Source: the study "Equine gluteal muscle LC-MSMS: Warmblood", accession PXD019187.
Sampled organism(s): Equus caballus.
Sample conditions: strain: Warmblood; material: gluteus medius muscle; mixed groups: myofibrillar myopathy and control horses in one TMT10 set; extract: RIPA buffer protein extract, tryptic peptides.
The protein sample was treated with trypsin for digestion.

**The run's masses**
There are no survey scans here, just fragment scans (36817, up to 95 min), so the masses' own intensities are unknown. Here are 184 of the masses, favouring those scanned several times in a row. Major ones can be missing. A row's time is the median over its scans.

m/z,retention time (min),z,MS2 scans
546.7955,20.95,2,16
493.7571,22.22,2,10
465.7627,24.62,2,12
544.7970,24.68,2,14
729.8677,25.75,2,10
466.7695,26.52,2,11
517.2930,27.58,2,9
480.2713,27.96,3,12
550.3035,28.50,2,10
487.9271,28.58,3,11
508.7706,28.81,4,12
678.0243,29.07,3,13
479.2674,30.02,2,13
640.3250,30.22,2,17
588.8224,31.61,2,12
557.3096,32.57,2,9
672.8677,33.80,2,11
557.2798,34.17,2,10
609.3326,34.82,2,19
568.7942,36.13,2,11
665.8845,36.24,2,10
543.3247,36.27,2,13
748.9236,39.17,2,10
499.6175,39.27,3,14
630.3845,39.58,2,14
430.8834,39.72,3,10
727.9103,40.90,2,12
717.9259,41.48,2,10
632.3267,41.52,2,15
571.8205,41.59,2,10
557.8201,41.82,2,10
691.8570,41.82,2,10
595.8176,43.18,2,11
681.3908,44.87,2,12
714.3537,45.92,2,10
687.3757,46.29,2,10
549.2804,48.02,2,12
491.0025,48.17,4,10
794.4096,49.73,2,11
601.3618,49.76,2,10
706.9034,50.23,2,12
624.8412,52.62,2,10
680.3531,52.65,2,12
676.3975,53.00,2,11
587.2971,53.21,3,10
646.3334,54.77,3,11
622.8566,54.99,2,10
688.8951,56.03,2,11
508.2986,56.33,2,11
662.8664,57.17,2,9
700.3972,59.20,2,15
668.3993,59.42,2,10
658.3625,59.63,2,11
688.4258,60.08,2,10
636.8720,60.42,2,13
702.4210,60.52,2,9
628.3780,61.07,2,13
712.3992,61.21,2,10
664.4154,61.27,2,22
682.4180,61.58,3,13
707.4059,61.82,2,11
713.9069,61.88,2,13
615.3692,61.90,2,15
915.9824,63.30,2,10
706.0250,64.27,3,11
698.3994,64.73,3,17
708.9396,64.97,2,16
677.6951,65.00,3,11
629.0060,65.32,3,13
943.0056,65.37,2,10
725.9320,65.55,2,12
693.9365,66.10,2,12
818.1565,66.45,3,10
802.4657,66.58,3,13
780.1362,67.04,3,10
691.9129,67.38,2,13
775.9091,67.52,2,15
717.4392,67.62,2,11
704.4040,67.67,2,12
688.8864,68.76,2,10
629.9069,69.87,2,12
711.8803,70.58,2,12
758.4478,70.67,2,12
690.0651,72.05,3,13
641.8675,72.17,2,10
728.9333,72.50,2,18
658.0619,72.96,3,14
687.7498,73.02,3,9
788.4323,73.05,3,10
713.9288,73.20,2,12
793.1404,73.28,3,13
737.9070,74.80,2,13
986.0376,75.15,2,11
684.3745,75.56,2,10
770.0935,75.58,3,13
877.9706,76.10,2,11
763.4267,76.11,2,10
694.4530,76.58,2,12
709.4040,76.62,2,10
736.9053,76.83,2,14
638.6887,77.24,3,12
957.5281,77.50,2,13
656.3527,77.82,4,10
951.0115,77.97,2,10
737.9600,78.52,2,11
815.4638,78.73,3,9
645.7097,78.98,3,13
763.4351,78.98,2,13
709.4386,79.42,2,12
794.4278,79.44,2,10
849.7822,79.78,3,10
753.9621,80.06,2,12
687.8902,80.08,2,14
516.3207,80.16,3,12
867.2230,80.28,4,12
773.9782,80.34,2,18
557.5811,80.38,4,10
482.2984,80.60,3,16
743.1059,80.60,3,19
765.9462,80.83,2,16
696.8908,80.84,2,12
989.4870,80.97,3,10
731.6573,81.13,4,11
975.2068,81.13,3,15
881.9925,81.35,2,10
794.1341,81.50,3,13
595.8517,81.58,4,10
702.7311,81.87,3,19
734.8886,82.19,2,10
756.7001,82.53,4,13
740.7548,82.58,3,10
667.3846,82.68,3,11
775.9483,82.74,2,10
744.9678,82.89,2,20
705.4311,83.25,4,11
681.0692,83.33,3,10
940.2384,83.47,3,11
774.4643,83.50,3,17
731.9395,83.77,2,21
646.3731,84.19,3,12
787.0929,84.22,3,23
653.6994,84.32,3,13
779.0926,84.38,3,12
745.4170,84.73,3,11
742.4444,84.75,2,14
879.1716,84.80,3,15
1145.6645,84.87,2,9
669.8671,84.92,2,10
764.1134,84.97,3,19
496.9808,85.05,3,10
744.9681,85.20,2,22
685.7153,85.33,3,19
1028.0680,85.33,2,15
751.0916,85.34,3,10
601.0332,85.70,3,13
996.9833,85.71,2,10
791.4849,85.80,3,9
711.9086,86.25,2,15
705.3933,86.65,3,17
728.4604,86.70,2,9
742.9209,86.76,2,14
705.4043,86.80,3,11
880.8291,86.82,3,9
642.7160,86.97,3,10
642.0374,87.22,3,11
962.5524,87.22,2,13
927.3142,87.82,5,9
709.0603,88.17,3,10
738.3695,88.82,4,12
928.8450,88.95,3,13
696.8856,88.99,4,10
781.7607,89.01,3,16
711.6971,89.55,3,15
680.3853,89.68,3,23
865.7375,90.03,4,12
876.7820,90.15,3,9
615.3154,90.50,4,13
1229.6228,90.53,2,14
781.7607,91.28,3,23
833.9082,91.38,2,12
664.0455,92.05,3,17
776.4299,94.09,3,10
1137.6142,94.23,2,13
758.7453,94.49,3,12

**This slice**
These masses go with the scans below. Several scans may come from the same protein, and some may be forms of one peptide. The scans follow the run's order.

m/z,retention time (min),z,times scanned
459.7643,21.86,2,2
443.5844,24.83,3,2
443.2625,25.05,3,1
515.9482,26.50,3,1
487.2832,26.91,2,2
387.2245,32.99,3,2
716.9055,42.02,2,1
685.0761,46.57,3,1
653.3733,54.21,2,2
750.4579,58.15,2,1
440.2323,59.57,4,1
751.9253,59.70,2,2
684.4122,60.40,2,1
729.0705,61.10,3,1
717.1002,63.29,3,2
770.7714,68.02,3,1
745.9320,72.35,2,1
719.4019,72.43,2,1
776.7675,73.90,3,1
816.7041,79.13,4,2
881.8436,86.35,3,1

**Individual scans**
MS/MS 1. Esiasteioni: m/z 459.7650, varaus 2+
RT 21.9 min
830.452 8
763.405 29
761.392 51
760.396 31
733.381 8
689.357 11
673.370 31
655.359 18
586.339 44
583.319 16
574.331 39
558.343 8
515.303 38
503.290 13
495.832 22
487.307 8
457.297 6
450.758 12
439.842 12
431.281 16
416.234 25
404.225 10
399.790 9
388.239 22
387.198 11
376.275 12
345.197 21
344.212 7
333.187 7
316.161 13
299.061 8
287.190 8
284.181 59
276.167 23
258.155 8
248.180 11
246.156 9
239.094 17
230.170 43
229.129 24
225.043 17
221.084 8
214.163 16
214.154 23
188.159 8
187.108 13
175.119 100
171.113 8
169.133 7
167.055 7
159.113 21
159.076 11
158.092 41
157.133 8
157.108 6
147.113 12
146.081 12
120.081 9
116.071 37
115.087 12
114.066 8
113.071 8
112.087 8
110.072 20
Peptide: [TMT6plex]-DAVASAR
Conf.: near certain
From: Obscurin (OBSCN, F6WQX2)
Peak labels: 175.119 [y1]; 246.156 [y2]; 333.187 [y3]; 404.225 [y4]; 503.290 [y5]; 574.331 [y6]; 345.197 [b1]; 416.234 [b2]; 515.303 [b3]; 586.339 [b4]; 673.370 [b5]; 157.108 [y1-H2O]; 158.092 [y1-NH3]; 229.129 [y2-NH3]; 316.161 [y3-NH3]; 387.198 [y4-NH3]; 655.359 [b5-H2O]; 388.239 [a2]; 487.307 [a3]; 558.343 [a4]; 450.758 [prec-H2O^2+]; 159.076 [internal AS]; 171.113 [internal AV]; 112.087 [imm. R-NH3]; 230.170 [cleaved tag]

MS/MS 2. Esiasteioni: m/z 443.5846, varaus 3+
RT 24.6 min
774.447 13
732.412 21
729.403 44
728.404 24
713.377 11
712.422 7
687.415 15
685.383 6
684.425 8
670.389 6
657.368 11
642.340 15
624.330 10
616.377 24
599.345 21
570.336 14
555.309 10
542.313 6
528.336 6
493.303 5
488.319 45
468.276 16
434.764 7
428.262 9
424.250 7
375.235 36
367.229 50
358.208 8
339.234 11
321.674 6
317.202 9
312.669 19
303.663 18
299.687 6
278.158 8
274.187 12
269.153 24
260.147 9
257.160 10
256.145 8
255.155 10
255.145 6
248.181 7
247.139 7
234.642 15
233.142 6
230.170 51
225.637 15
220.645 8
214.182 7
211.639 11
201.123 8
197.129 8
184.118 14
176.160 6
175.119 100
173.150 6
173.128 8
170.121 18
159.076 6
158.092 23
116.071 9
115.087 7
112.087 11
Peptide: [TMT6plex]-HTSSAQLTVR
Conf.: near certain
From: Obscurin (OBSCN, F6WQX2)
Peak labels: 175.119 [y1]; 274.187 [y2]; 375.235 [y3]; 488.319 [y4]; 616.377 [y5]; 687.415 [y6]; 774.447 [y7]; 367.229 [b1]; 184.118 [b1^2+]; 468.276 [b2]; 234.642 [b2^2+]; 555.309 [b3]; 278.158 [b3^2+]; 642.340 [b4]; 321.674 [b4^2+]; 713.377 [b5]; 158.092 [y1-NH3]; 257.160 [y2-NH3]; 358.208 [y3-NH3]; 599.345 [y5-NH3]; 299.687 [y5-H2O^2+]; 670.389 [y6-NH3]; 225.637 [b2-H2O^2+]; 269.153 [b3-H2O^2+]; 624.330 [b4-H2O]; 312.669 [b4-H2O^2+]; 339.234 [a1]; 685.383 [a5]; 159.076 [internal SA]; 173.128 [internal TV-CO]; 201.123 [internal TV]; 112.087 [imm. R-NH3]; 230.170 [cleaved tag]

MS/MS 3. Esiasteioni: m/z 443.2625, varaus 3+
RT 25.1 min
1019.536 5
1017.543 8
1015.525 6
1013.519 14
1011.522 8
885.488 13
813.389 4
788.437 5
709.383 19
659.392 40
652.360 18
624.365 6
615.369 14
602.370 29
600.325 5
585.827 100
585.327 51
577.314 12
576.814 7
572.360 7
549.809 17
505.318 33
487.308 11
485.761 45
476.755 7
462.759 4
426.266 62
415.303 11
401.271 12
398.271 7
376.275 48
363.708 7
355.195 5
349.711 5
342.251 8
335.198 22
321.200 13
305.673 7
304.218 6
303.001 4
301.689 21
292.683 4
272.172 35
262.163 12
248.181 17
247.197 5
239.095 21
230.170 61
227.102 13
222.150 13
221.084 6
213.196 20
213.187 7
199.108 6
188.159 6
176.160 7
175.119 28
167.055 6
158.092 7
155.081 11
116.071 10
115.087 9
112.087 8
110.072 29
Peptide: [TMT6plex]-GRPEGPEK[TMT6plex]
Conf.: near certain
From: Obscurin (OBSCN, F6WQX2)
Peak labels: 376.275 [y1]; 505.318 [y2]; 602.370 [y3]; 301.689 [y3^2+]; 659.392 [y4]; 788.437 [y5]; 885.488 [y6]; 222.150 [b2^2+]; 335.198 [b4^2+]; 363.708 [b5^2+]; 476.755 [b7^2+]; 487.308 [y2-H2O]; 292.683 [y3-H2O^2+]; 426.266 [b2-NH3]; 262.163 [b3-NH3^2+]; 652.360 [b4-NH3]; 709.383 [b5-NH3]; 355.195 [b5-NH3^2+]; 155.081 [internal GP]; 199.108 [internal PE-CO]; 227.102 [internal PE]; 112.087 [imm. R-NH3]; 230.170 [cleaved tag]

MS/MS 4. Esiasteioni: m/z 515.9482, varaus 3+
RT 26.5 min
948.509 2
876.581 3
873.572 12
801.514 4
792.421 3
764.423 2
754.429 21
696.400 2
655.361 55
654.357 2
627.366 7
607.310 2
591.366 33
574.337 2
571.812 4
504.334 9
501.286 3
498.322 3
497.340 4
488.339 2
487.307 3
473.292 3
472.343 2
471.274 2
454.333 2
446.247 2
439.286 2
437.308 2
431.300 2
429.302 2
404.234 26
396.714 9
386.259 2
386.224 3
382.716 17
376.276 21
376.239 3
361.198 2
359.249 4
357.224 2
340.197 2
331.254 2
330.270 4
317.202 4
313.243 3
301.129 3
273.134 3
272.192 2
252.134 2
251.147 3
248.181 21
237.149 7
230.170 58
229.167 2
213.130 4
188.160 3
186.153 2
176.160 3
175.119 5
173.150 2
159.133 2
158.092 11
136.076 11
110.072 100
Peptide: [TMT6plex]-SSPPGHYSQK[TMT6plex]
Conf.: near certain
From: OCIA domain-containing protein 1 (OCIAD1, A0A3Q2HHW4)
Peak labels: 376.276 [y1]; 504.334 [y2]; 591.366 [y3]; 754.429 [y4]; 446.247 [y5^2+]; 948.509 [y6]; 571.812 [y8^2+]; 317.202 [b1]; 404.234 [b2]; 501.286 [b3]; 655.361 [b5]; 792.421 [b6]; 396.714 [b6^2+]; 359.249 [y1-NH3]; 487.307 [y2-NH3]; 574.337 [y3-NH3]; 386.224 [b2-H2O]; 376.239 [a2]; 473.292 [a3]; 627.366 [a5]; 764.423 [a6]; 252.134 [internal PPG]; 273.134 [internal HY-CO]; 301.129 [internal HY]; 110.072 [imm. H]; 136.076 [imm. Y]; 230.170 [cleaved tag]

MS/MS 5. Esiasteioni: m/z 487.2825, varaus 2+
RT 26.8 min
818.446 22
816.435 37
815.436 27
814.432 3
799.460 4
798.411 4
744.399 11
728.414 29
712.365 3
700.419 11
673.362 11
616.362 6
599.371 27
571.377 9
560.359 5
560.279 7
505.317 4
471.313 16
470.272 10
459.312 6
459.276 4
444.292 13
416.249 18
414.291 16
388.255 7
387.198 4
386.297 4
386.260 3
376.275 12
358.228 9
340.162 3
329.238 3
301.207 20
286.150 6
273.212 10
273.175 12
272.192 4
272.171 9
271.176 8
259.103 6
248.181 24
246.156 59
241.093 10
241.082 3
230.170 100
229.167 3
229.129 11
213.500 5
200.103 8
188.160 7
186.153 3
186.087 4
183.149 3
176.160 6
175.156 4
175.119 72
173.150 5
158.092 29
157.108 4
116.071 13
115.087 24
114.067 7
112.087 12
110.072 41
Peptide: [TMT6plex]-ALGQEAR
Conf.: near certain
From: Obscurin (OBSCN, F6WQX2)
Peak labels: 175.119 [y1]; 246.156 [y2]; 560.279 [y5]; 673.362 [y6]; 301.207 [b1]; 414.291 [b2]; 471.313 [b3]; 599.371 [b4]; 728.414 [b5]; 157.108 [y1-H2O]; 158.092 [y1-NH3]; 229.129 [y2-NH3]; 273.212 [a1]; 386.297 [a2]; 571.377 [a4]; 700.419 [a5]; 112.087 [imm. R-NH3]; 230.170 [cleaved tag]

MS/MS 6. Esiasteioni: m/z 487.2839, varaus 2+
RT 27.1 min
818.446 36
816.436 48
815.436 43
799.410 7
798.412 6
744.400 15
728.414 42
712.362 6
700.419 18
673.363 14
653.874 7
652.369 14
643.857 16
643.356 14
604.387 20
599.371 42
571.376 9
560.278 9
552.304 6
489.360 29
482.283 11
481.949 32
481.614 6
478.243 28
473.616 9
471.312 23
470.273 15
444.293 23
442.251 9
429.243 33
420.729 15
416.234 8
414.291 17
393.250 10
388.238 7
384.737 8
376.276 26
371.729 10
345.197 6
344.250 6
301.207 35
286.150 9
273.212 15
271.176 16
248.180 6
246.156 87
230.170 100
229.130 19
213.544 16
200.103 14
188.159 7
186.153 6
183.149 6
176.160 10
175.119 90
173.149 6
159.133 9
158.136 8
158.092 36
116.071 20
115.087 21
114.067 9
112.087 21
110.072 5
The same precursor as scan 5 and at about the same time. Shared peaks include that scan's b2, b3, b4, b5, y1, y2, y5 and y6.
Peptide: [TMT6plex]-ALGQEAR
Conf.: near certain
From: Obscurin (OBSCN, F6WQX2)
Peak labels: 175.119 [y1]; 246.156 [y2]; 560.278 [y5]; 673.363 [y6]; 301.207 [b1]; 414.291 [b2]; 471.312 [b3]; 599.371 [b4]; 728.414 [b5]; 158.092 [y1-NH3]; 229.130 [y2-NH3]; 273.212 [a1]; 571.376 [a4]; 700.419 [a5]; 112.087 [imm. R-NH3]; 230.170 [cleaved tag]

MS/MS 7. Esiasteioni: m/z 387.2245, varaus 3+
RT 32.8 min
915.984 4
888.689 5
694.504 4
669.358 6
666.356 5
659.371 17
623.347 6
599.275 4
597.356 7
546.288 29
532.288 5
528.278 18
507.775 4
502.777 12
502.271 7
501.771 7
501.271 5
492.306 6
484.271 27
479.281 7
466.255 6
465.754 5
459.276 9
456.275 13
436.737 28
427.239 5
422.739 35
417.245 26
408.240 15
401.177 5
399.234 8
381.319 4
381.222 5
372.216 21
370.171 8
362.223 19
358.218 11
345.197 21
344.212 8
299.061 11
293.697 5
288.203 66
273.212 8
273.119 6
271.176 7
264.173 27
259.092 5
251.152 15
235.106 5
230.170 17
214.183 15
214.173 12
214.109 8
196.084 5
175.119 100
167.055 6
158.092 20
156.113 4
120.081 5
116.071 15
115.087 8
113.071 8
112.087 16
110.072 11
Peptide: [TMT6plex]-DRIEEIR
Conf.: near certain
From: Mimecan (OGN, F6PVJ6)
Peak labels: 175.119 [y1]; 288.203 [y2]; 417.245 [y3]; 546.288 [y4]; 659.371 [y5]; 408.240 [y6^2+]; 345.197 [b1]; 251.152 [b2^2+]; 372.216 [b4^2+]; 436.737 [b5^2+]; 158.092 [y1-NH3]; 271.176 [y2-NH3]; 399.234 [y3-H2O]; 528.278 [y4-H2O]; 484.271 [b2-NH3]; 597.356 [b3-NH3]; 381.222 [prec-H2O^3+]; 259.092 [internal EE]; 112.087 [imm. R-NH3]; 230.170 [cleaved tag]

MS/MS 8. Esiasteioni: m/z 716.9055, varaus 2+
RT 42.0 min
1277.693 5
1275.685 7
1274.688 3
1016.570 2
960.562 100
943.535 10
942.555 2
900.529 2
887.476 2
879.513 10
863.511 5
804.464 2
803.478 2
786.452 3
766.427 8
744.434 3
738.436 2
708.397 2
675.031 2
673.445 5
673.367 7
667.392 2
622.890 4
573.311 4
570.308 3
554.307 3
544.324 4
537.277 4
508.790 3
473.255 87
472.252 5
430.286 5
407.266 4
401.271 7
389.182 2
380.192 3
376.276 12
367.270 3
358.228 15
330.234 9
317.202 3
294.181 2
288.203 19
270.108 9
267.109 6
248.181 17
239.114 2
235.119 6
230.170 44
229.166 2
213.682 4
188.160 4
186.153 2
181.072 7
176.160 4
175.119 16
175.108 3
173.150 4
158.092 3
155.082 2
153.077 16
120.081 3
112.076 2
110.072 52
Peptide: [TMT6plex]-QDPPVIHELR
Conf.: near certain
From: DnaJ heat shock protein family (Hsp40) member B4 (DNAJB4, F6PM07)
Peak labels: 175.119 [y1]; 288.203 [y2]; 554.307 [y4]; 667.392 [y5]; 863.511 [y7]; 960.562 [y8]; 358.228 [b1]; 473.255 [b2]; 570.308 [b3]; 766.427 [b5]; 879.513 [b6]; 1016.570 [b7]; 508.790 [b7^2+]; 573.311 [b8^2+]; 158.092 [y1-NH3]; 537.277 [y4-NH3]; 942.555 [y8-H2O]; 943.535 [y8-NH3]; 330.234 [a1]; 738.436 [a5]; 708.397 [prec-NH3^2+]; 239.114 [internal HE-CO]; 267.109 [internal HE]; 294.181 [internal PPV]; 380.192 [internal IHE]; 407.266 [internal PPVI]; 544.324 [internal PPVIH]; 673.367 [internal PPVIHE]; 110.072 [imm. H]; 230.170 [cleaved tag]

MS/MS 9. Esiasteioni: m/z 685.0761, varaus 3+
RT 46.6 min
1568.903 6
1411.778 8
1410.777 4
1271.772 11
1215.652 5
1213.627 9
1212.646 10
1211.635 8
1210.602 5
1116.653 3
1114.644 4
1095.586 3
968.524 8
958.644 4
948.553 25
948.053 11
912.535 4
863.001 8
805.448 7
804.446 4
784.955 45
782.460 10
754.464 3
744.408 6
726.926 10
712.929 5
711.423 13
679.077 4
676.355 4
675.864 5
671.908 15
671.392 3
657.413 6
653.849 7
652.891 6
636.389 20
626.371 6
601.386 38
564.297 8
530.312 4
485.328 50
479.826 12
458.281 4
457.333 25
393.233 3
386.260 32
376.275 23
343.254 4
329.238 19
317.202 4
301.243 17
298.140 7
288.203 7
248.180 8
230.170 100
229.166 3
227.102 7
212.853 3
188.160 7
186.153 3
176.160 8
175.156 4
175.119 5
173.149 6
Peptide: [TMT6plex]-VGVPEAPSEK[TMT6plex]PQK[TMT6plex]
Conf.: near certain
From: Obscurin (OBSCN, F6WQX2)
Peak labels: 376.275 [y1]; 601.386 [y3]; 958.644 [y4]; 479.826 [y4^2+]; 1271.772 [y7]; 636.389 [y7^2+]; 671.908 [y8^2+]; 1568.903 [y10]; 784.955 [y10^2+]; 863.001 [y12^2+]; 329.238 [b1]; 386.260 [b2]; 485.328 [b3]; 711.423 [b5]; 782.460 [b6]; 1095.586 [b9]; 726.926 [b10^2+]; 301.243 [a1]; 457.333 [a3]; 754.464 [a6]; 679.077 [prec-H2O^3+]; 227.102 [internal PE]; 298.140 [internal PEA]; 671.392 [internal PSEK[TMT6plex]]; 230.170 [cleaved tag]

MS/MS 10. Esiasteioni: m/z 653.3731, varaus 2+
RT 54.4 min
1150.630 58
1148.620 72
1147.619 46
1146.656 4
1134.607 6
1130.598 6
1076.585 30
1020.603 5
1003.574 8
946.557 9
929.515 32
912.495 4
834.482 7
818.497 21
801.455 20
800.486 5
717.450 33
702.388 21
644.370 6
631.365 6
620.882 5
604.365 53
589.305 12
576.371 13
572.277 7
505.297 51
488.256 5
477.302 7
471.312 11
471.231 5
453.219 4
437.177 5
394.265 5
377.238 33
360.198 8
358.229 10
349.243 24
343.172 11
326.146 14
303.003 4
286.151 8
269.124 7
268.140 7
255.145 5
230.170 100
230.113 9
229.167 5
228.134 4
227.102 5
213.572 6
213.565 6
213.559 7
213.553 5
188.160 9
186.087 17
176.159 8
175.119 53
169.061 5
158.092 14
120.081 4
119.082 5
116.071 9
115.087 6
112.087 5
Peptide: [TMT6plex]-FQVLTQGQR
Conf.: near certain
From: Obscurin (OBSCN, F6WQX2)
Peak labels: 175.119 [y1]; 360.198 [y3]; 488.256 [y4]; 589.305 [y5]; 702.388 [y6]; 801.455 [y7]; 929.515 [y8]; 377.238 [b1]; 505.297 [b2]; 604.365 [b3]; 717.450 [b4]; 818.497 [b5]; 946.557 [b6]; 1003.574 [b7]; 158.092 [y1-NH3]; 286.151 [y2-NH3]; 343.172 [y3-NH3]; 471.231 [y4-NH3]; 572.277 [y5-NH3]; 912.495 [y8-NH3]; 800.486 [b5-H2O]; 349.243 [a1]; 477.302 [a2]; 576.371 [a3]; 644.370 [prec-H2O^2+]; 186.087 [internal QG]; 228.134 [internal QV]; 230.113 [internal TQ]; 112.087 [imm. R-NH3]; 120.081 [imm. F]; 230.170 [cleaved tag]

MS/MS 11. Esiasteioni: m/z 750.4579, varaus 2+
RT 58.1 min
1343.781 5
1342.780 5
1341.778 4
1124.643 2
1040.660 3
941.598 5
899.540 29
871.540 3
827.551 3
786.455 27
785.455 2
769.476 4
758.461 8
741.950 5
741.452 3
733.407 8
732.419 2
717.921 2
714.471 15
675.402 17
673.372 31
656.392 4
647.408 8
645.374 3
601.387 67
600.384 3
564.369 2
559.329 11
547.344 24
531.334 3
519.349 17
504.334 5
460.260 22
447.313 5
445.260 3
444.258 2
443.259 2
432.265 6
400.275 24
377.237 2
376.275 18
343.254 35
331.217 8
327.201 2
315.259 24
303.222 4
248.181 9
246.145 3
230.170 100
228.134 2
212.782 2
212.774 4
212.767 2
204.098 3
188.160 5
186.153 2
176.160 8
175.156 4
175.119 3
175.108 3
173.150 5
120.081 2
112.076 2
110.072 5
Peptide: [TMT6plex]-TEVNILPGAK[TMT6plex]
Conf.: near certain
From: Inter-alpha-trypsin inhibitor heavy chain 2 (ITIH2, F7DAF6)
Peak labels: 376.275 [y1]; 447.313 [y2]; 504.334 [y3]; 601.387 [y4]; 714.471 [y5]; 827.551 [y6]; 941.598 [y7]; 1040.660 [y8]; 331.217 [b1]; 460.260 [b2]; 559.329 [b3]; 673.372 [b4]; 786.455 [b5]; 899.540 [b6]; 1124.643 [b9]; 303.222 [a1]; 432.265 [a2]; 531.334 [a3]; 645.374 [a4]; 758.461 [a5]; 871.540 [a6]; 741.452 [prec-H2O^2+]; 741.950 [prec-NH3^2+]; 228.134 [internal NI]; 327.201 [internal VNI]; 230.170 [cleaved tag]

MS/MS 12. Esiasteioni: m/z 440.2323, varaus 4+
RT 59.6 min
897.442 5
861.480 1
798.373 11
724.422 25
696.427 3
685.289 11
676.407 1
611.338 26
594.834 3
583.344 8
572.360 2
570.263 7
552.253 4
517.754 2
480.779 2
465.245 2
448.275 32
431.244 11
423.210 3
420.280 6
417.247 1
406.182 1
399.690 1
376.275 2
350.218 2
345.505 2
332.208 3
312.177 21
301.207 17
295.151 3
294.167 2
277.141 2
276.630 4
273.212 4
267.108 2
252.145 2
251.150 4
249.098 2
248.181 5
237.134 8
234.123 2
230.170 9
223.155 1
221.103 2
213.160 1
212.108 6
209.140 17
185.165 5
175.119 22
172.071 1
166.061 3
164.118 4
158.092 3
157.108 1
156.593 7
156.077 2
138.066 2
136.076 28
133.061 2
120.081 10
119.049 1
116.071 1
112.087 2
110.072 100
Peptide: [TMT6plex]-AFYLHVLDEEHR
Conf.: near certain
From: Catalase (CAT, F7D854)
Peak labels: 175.119 [y1]; 312.177 [y2]; 156.593 [y2^2+]; 570.263 [y4]; 685.289 [y5]; 798.373 [y6]; 399.690 [y6^2+]; 897.442 [y7]; 517.754 [y8^2+]; 345.505 [y8^3+]; 301.207 [b1]; 448.275 [b2]; 611.338 [b3]; 724.422 [b4]; 861.480 [b5]; 431.244 [b5^2+]; 480.779 [b6^2+]; 594.834 [b8^2+]; 157.108 [y1-H2O]; 158.092 [y1-NH3]; 294.167 [y2-H2O]; 295.151 [y2-NH3]; 423.210 [y3-H2O]; 212.108 [y3-H2O^2+]; 552.253 [y4-H2O]; 276.630 [y4-H2O^2+]; 273.212 [a1]; 420.280 [a2]; 583.344 [a3]; 696.427 [a4]; 185.165 [internal VL-CO]; 209.140 [internal HV-CO]; 213.160 [internal VL]; 223.155 [internal LH-CO]; 237.134 [internal HV]; 249.098 [internal EH-H2O]; 251.150 [internal LH]; 267.108 [internal EH]; 350.218 [internal LHV]; 465.245 [internal HVLD]; 110.072 [imm. H]; 112.087 [imm. R-NH3]; 120.081 [imm. F]; 136.076 [imm. Y]; 230.170 [cleaved tag]

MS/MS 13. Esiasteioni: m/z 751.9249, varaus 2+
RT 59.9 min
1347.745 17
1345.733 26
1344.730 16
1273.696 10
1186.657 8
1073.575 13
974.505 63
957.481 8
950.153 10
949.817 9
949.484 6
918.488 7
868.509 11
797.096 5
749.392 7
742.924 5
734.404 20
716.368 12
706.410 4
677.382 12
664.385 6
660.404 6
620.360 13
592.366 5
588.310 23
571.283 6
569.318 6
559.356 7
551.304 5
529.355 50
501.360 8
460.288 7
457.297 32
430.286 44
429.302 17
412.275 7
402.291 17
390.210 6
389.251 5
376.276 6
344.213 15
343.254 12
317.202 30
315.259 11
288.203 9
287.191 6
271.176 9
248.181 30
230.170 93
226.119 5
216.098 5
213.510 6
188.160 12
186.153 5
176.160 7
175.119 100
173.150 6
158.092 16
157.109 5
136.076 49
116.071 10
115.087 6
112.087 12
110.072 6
Peptide: [TMT6plex]-SIVPQGGPYSLR
Conf.: near certain
From: Basement membrane-specific heparan sulfate proteoglycan core protein (HSPG2, F7C0I7)
Peak labels: 175.119 [y1]; 288.203 [y2]; 749.392 [y7]; 974.505 [y9]; 1073.575 [y10]; 1186.657 [y11]; 317.202 [b1]; 430.286 [b2]; 529.355 [b3]; 868.509 [b7]; 157.109 [y1-H2O]; 158.092 [y1-NH3]; 271.176 [y2-NH3]; 957.481 [y9-NH3]; 412.275 [b2-H2O]; 402.291 [a2]; 501.360 [a3]; 742.924 [prec-H2O^2+]; 226.119 [internal PQ]; 112.087 [imm. R-NH3]; 136.076 [imm. Y]; 230.170 [cleaved tag]

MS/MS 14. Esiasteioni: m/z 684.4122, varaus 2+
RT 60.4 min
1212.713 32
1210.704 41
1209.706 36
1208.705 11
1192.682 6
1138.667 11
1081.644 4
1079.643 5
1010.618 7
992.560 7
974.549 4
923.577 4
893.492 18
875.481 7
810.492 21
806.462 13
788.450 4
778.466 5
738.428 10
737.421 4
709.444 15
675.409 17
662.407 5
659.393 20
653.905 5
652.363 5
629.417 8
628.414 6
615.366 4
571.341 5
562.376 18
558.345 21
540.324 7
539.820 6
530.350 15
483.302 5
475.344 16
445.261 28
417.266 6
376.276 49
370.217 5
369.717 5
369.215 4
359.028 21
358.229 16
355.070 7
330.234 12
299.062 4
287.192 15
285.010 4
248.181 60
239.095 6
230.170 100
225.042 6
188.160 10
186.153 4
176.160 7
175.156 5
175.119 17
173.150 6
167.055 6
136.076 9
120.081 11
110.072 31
Peptide: [TMT6plex]-GASITFSVK[TMT6plex]
Conf.: near certain
From: Obscurin (OBSCN, F6WQX2)
Peak labels: 376.276 [y1]; 475.344 [y2]; 562.376 [y3]; 709.444 [y4]; 810.492 [y5]; 923.577 [y6]; 1081.644 [y8]; 287.192 [b1]; 358.229 [b2]; 445.261 [b3]; 558.345 [b4]; 659.393 [b5]; 806.462 [b6]; 893.492 [b7]; 992.560 [b8]; 788.450 [b6-H2O]; 875.481 [b7-H2O]; 974.549 [b8-H2O]; 330.234 [a2]; 417.266 [a3]; 530.350 [a4]; 778.466 [a6]; 675.409 [prec-H2O^2+]; 120.081 [imm. F]; 230.170 [cleaved tag]

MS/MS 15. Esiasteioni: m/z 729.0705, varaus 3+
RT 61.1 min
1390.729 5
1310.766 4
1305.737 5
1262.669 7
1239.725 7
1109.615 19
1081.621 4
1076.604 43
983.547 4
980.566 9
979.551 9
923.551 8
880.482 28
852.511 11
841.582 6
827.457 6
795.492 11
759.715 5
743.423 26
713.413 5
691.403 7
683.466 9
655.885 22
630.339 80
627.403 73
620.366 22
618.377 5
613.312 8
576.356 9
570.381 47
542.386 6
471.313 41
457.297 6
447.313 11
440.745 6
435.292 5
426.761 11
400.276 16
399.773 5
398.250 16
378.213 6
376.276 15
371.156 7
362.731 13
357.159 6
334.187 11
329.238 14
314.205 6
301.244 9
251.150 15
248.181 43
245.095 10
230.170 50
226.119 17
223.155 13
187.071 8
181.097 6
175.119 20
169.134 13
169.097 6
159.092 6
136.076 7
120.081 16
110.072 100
Peptide: [TMT6plex]-VAAVGPAGAGEPVHLPQMVR
Conf.: near certain
From: Obscurin (OBSCN, F6WQX2)
Peak labels: 175.119 [y1]; 630.339 [y5]; 743.423 [y6]; 880.482 [y7]; 440.745 [y7^2+]; 979.551 [y8]; 1076.604 [y9]; 1262.669 [y11]; 1390.729 [y13]; 329.238 [b1]; 400.276 [b2]; 471.313 [b3]; 570.381 [b4]; 627.403 [b5]; 795.492 [b7]; 852.511 [b8]; 923.551 [b9]; 980.566 [b10]; 1109.615 [b11]; 1305.737 [b13]; 613.312 [y5-NH3]; 301.244 [a1]; 542.386 [a4]; 1081.621 [a11]; 169.097 [internal PA]; 187.071 [internal GE]; 223.155 [internal HL-CO]; 226.119 [internal PQ]; 251.150 [internal HL]; 334.187 [internal PVH]; 357.159 [internal PQM]; 110.072 [imm. H]; 230.170 [cleaved tag]

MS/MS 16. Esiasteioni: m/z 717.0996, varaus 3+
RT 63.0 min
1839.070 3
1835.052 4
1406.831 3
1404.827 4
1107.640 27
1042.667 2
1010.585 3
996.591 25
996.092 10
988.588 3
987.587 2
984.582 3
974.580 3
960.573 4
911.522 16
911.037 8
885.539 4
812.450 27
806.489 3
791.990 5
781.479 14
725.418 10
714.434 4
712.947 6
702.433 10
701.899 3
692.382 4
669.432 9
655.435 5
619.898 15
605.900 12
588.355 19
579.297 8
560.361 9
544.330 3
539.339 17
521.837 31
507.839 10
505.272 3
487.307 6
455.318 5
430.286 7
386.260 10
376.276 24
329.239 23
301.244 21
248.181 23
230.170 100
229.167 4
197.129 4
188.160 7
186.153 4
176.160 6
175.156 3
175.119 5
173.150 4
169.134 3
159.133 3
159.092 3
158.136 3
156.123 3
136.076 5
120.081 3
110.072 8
Peptide: [TMT6plex]-VTGTPK[TMT6plex]PVVSWYK[TMT6plex]
Conf.: near certain
From: Obscurin (OBSCN, F6WQX2)
Peak labels: 376.276 [y1]; 539.339 [y2]; 725.418 [y3]; 812.450 [y4]; 911.522 [y5]; 1010.585 [y6]; 1107.640 [y7]; 781.479 [y9^2+]; 911.037 [y12^2+]; 329.239 [b1]; 430.286 [b2]; 487.307 [b3]; 588.355 [b4]; 1042.667 [b6]; 521.837 [b6^2+]; 619.898 [b8^2+]; 669.432 [b9^2+]; 712.947 [b10^2+]; 301.244 [a1]; 560.361 [a4]; 169.134 [internal PV-CO]; 197.129 [internal PV]; 455.318 [internal PK[TMT6plex]]; 136.076 [imm. Y]; 159.092 [imm. W]; 230.170 [cleaved tag]

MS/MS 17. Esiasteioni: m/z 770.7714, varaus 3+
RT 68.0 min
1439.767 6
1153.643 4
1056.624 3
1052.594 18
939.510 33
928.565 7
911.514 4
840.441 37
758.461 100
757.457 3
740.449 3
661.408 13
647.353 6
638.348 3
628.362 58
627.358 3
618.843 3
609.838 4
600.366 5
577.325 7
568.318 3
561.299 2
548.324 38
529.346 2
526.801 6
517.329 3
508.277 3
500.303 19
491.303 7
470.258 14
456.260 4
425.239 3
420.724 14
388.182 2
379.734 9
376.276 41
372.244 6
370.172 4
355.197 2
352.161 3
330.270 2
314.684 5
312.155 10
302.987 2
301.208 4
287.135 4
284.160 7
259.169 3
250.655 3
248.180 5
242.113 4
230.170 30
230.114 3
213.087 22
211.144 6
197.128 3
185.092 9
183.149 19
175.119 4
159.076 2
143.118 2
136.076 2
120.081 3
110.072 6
Peptide: [TMT6plex]-AAQQPDVLTTGAGIPIGDK[TMT6plex]
Conf.: near certain
From: Catalase (CAT, F7D854)
Peak labels: 376.276 [y1]; 491.303 [y2]; 548.324 [y3]; 661.408 [y4]; 758.461 [y5]; 379.734 [y5^2+]; 928.565 [y7]; 1056.624 [y9]; 301.208 [b1]; 372.244 [b2]; 500.303 [b3]; 628.362 [b4]; 840.441 [b6]; 939.510 [b7]; 1052.594 [b8]; 1153.643 [b9]; 1439.767 [b13]; 740.449 [y5-H2O]; 600.366 [a4]; 911.514 [a7]; 159.076 [internal TG]; 183.149 [internal IP-CO]; 185.092 [internal PD-CO]; 211.144 [internal IP]; 213.087 [internal PD]; 230.114 [internal TGA]; 287.135 [internal TGAG]; 312.155 [internal PDV]; 425.239 [internal PDVL]; 230.170 [cleaved tag]

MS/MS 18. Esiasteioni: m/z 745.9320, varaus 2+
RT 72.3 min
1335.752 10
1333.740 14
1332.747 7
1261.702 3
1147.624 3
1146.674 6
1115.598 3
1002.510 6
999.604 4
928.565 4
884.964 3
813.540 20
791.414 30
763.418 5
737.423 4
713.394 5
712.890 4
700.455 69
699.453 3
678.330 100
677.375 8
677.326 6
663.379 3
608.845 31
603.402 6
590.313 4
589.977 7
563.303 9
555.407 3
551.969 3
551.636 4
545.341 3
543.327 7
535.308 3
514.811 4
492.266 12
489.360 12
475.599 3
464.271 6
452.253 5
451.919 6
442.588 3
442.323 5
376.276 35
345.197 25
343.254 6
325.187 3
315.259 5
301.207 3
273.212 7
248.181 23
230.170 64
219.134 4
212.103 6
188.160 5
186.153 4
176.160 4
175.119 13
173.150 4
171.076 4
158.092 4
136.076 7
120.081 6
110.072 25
Peptide: [TMT6plex]-DFADIPNLK[TMT6plex]
Conf.: near certain
From: Mimecan (OGN, F6PVJ6)
Peak labels: 376.276 [y1]; 489.360 [y2]; 603.402 [y3]; 700.455 [y4]; 813.540 [y5]; 928.565 [y6]; 999.604 [y7]; 1146.674 [y8]; 345.197 [b1]; 492.266 [b2]; 563.303 [b3]; 678.330 [b4]; 791.414 [b5]; 1002.510 [b7]; 1115.598 [b8]; 464.271 [a2]; 535.308 [a3]; 763.418 [a5]; 737.423 [prec-NH3^2+]; 212.103 [internal PN]; 325.187 [internal IPN]; 120.081 [imm. F]; 230.170 [cleaved tag]

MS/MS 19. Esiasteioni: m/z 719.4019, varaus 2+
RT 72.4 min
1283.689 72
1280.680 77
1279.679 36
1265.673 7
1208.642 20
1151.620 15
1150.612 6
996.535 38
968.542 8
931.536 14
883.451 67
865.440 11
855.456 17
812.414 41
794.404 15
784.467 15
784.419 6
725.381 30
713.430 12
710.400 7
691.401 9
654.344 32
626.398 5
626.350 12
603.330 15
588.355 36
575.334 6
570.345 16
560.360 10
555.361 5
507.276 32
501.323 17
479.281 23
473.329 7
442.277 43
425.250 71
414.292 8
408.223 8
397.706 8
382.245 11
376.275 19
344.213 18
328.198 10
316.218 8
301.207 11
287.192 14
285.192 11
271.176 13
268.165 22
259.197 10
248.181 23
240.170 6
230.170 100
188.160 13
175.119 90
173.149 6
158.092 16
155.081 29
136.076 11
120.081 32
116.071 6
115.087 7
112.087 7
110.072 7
Peptide: [TMT6plex]-GGYFASALPGLR
Conf.: near certain
From: Obscurin (OBSCN, F6WQX2)
Peak labels: 175.119 [y1]; 442.277 [y4]; 555.361 [y5]; 626.398 [y6]; 713.430 [y7]; 784.467 [y8]; 931.536 [y9]; 1151.620 [y11]; 287.192 [b1]; 344.213 [b2]; 507.276 [b3]; 654.344 [b4]; 725.381 [b5]; 812.414 [b6]; 883.451 [b7]; 996.535 [b8]; 1150.612 [b10]; 158.092 [y1-NH3]; 271.176 [y2-NH3]; 328.198 [y3-NH3]; 425.250 [y4-NH3]; 794.404 [b6-H2O]; 865.440 [b7-H2O]; 259.197 [a1]; 316.218 [a2]; 479.281 [a3]; 626.350 [a4]; 784.419 [a6]; 855.456 [a7]; 968.542 [a8]; 710.400 [prec-H2O^2+]; 155.081 [internal PG]; 268.165 [internal LPG]; 112.087 [imm. R-NH3]; 120.081 [imm. F]; 136.076 [imm. Y]; 230.170 [cleaved tag]

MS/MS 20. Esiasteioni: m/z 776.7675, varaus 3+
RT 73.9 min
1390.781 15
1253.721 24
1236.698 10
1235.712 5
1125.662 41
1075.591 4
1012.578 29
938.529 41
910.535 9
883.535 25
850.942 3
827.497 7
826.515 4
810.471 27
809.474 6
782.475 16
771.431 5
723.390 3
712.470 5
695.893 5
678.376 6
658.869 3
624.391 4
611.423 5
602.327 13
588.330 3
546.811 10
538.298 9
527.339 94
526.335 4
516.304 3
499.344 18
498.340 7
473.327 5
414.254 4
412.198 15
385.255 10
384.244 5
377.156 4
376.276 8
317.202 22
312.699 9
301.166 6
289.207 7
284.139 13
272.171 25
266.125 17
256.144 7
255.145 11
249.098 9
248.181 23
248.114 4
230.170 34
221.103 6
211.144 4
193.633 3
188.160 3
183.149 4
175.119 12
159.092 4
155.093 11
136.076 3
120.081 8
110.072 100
Peptide: [TMT6plex]-SPLPWQHQLEGNTLIIPR
Conf.: near certain
From: Basement membrane-specific heparan sulfate proteoglycan core protein (HSPG2, F7C0I7)
Peak labels: 175.119 [y1]; 272.171 [y2]; 385.255 [y3]; 498.340 [y4]; 611.423 [y5]; 712.470 [y6]; 826.515 [y7]; 883.535 [y8]; 1012.578 [y9]; 1125.662 [y10]; 1253.721 [y11]; 1390.781 [y12]; 695.893 [y12^2+]; 317.202 [b1]; 414.254 [b2]; 527.339 [b3]; 624.391 [b4]; 810.471 [b5]; 938.529 [b6]; 1075.591 [b7]; 538.298 [b7^2+]; 602.327 [b8^2+]; 658.869 [b9^2+]; 723.390 [b10^2+]; 255.145 [y2-NH3]; 1235.712 [y11-H2O]; 1236.698 [y11-NH3]; 289.207 [a1]; 499.344 [a3]; 782.475 [a5]; 910.535 [a6]; 183.149 [internal PL-CO]; 211.144 [internal PL]; 256.144 [internal PW-CO]; 266.125 [internal QH]; 284.139 [internal PW]; 412.198 [internal PWQ]; 110.072 [imm. H]; 159.092 [imm. W]; 230.170 [cleaved tag]

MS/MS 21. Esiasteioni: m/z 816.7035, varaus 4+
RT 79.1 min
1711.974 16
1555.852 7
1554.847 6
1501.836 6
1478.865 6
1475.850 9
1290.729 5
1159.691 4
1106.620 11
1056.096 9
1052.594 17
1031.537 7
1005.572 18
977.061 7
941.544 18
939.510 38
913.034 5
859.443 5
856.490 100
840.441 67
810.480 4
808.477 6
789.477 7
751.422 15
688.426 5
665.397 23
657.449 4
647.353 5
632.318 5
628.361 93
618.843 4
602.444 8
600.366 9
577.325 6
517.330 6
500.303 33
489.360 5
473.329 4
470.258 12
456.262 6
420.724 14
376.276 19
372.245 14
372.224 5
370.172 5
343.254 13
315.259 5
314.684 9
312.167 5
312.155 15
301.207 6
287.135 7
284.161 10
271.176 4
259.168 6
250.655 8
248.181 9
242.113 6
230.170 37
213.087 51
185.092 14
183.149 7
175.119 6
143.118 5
Against scan 17, this peptide measures about 953.49 Da heavier. The peaks in common include scan 17's b1, b2, b3, b4, b6, b7 and b8. Moved by the same mass, divided by the ion's charge: scan 17's y3 to 1501.836 (y12 here), y5 to 1711.974 (y14 here), y5^2+ to 856.490 (y14^2+ here).
Peptide: [TMT6plex]-AAQQPDVLTTGAGIPIGDK[TMT6plex]LNIMTAGPR
Conf.: near certain
From: Catalase (CAT, F7D854)
Peak labels: 175.119 [y1]; 632.318 [y6]; 859.443 [y8]; 665.397 [y10^2+]; 1501.836 [y12]; 751.422 [y12^2+]; 1711.974 [y14]; 856.490 [y14^2+]; 913.034 [y15^2+]; 941.544 [y16^2+]; 977.061 [y17^2+]; 1005.572 [y18^2+]; 1056.096 [y19^2+]; 1106.620 [y20^2+]; 301.207 [b1]; 372.245 [b2]; 500.303 [b3]; 628.361 [b4]; 840.441 [b6]; 939.510 [b7]; 1052.594 [b8]; 312.167 [y3-NH3]; 600.366 [a4]; 185.092 [internal PD-CO]; 213.087 [internal PD]; 287.135 [internal TGAG]; 312.155 [internal PDV]; 230.170 [cleaved tag]

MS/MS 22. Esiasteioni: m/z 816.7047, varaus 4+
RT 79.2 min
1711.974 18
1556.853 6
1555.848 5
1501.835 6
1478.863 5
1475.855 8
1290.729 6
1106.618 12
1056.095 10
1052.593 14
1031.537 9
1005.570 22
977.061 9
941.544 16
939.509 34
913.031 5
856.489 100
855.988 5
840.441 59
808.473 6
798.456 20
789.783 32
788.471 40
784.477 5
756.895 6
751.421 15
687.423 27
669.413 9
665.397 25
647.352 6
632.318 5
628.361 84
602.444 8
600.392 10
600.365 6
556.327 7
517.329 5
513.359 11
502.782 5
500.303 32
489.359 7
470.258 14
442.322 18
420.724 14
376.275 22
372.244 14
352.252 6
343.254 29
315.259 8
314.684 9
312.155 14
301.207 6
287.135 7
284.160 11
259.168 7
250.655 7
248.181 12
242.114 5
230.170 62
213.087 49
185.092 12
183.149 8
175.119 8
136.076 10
The same precursor as scan 21 and at about the same time. Recurring here: that scan's y14, y14^2+, y15^2+, y16^2+, y17^2+, y18^2+, y19^2+ and y20^2+.
Peptide: [TMT6plex]-AAQQPDVLTTGAGIPIGDK[TMT6plex]LNIMTAGPR
Conf.: near certain
From: Catalase (CAT, F7D854)
Peak labels: 175.119 [y1]; 632.318 [y6]; 665.397 [y10^2+]; 1501.835 [y12]; 751.421 [y12^2+]; 1711.974 [y14]; 856.489 [y14^2+]; 913.031 [y15^2+]; 941.544 [y16^2+]; 977.061 [y17^2+]; 1005.570 [y18^2+]; 1056.095 [y19^2+]; 1106.618 [y20^2+]; 301.207 [b1]; 372.244 [b2]; 500.303 [b3]; 628.361 [b4]; 840.441 [b6]; 939.509 [b7]; 1052.593 [b8]; 600.365 [a4]; 185.092 [internal PD-CO]; 213.087 [internal PD]; 287.135 [internal TGAG]; 312.155 [internal PDV]; 230.170 [cleaved tag]

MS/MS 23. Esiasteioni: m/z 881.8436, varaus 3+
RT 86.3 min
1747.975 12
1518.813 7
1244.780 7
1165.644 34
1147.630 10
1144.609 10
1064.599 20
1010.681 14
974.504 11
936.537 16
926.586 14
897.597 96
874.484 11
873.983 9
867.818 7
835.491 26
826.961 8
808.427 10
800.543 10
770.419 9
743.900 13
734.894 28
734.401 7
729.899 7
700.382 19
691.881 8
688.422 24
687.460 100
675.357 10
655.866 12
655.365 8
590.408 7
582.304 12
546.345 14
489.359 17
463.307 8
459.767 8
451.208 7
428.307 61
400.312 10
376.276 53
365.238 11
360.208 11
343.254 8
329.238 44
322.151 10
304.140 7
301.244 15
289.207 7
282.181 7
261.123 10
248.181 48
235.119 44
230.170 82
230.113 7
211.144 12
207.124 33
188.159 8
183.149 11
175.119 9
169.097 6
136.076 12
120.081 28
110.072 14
Peptide: [TMT6plex]-VVPYFTQTPHSFLPLPTIK[TMT6plex]
Conf.: near certain
From: Basement membrane-specific heparan sulfate proteoglycan core protein (HSPG2, F7C0I7)
Peak labels: 376.276 [y1]; 489.359 [y2]; 590.408 [y3]; 687.460 [y4]; 800.543 [y5]; 897.597 [y6]; 1010.681 [y7]; 1244.780 [y9]; 329.238 [b1]; 428.307 [b2]; 688.422 [b4]; 835.491 [b5]; 936.537 [b6]; 1064.599 [b7]; 1165.644 [b8]; 700.382 [b10^2+]; 743.900 [b11^2+]; 1147.630 [b8-H2O]; 734.894 [b11-H2O^2+]; 808.427 [b12-H2O^2+]; 301.244 [a1]; 400.312 [a2]; 183.149 [internal LP-CO]; 207.124 [internal PH-CO]; 211.144 [internal LP]; 230.113 [internal TQ]; 235.119 [internal PH]; 261.123 [internal PY]; 304.140 [internal PHS-H2O]; 322.151 [internal PHS]; 582.304 [internal PHSFL]; 110.072 [imm. H]; 120.081 [imm. F]; 136.076 [imm. Y]; 230.170 [cleaved tag]

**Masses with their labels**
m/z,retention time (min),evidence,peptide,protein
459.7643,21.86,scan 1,[TMT6plex]-DAVASAR,OBSCN
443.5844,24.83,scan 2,[TMT6plex]-HTSSAQLTVR,OBSCN
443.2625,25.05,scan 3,[TMT6plex]-GRPEGPEK[TMT6plex],OBSCN
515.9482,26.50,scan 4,[TMT6plex]-SSPPGHYSQK[TMT6plex],OCIAD1
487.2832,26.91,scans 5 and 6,[TMT6plex]-ALGQEAR,OBSCN
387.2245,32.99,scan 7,[TMT6plex]-DRIEEIR,OGN
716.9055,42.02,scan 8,[TMT6plex]-QDPPVIHELR,DNAJB4
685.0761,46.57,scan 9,[TMT6plex]-VGVPEAPSEK[TMT6plex]PQK[TMT6plex],OBSCN
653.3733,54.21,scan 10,[TMT6plex]-FQVLTQGQR,OBSCN
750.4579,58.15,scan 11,[TMT6plex]-TEVNILPGAK[TMT6plex],ITIH2
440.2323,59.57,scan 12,[TMT6plex]-AFYLHVLDEEHR,CAT
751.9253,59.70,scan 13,[TMT6plex]-SIVPQGGPYSLR,HSPG2
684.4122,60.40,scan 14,[TMT6plex]-GASITFSVK[TMT6plex],OBSCN
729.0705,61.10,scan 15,[TMT6plex]-VAAVGPAGAGEPVHLPQMVR,OBSCN
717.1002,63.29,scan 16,[TMT6plex]-VTGTPK[TMT6plex]PVVSWYK[TMT6plex],OBSCN
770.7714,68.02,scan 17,[TMT6plex]-AAQQPDVLTTGAGIPIGDK[TMT6plex],CAT
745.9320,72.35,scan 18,[TMT6plex]-DFADIPNLK[TMT6plex],OGN
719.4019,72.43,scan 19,[TMT6plex]-GGYFASALPGLR,OBSCN
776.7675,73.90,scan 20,[TMT6plex]-SPLPWQHQLEGNTLIIPR,HSPG2
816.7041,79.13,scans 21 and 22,[TMT6plex]-AAQQPDVLTTGAGIPIGDK[TMT6plex]LNIMTAGPR,CAT
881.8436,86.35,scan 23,[TMT6plex]-VVPYFTQTPHSFLPLPTIK[TMT6plex],HSPG2

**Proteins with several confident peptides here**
- Scans 1, 2, 3, 5, 6, 9, 10, 14, 15, 16 and 19: 10 peptides of Obscurin (OBSCN, F6WQX2). These scans cover residues 5261-5270, 5300-5306, 5534-5540, 5620-5639, 5690-5698, 5857-5869, 6406-6414, 7060-7072, 7931-7942 and 8439-8446 of its 8977 residues.
- Scans 7 and 18: 2 peptides of Mimecan (OGN, F6PVJ6). These scans cover residues 156-164 and 283-289 of its 316 residues.
- Scans 12, 17, 21 and 22: 3 peptides of Catalase (CAT, F7D854). These scans cover residues 56-83 and 481-492 of its 563 residues.
- Scans 13, 20 and 23: 3 peptides of Basement membrane-specific heparan sulfate proteoglycan core protein (HSPG2, F7C0I7). These scans cover residues 1686-1697, 3262-3279 and 3674-3692 of its 4423 residues.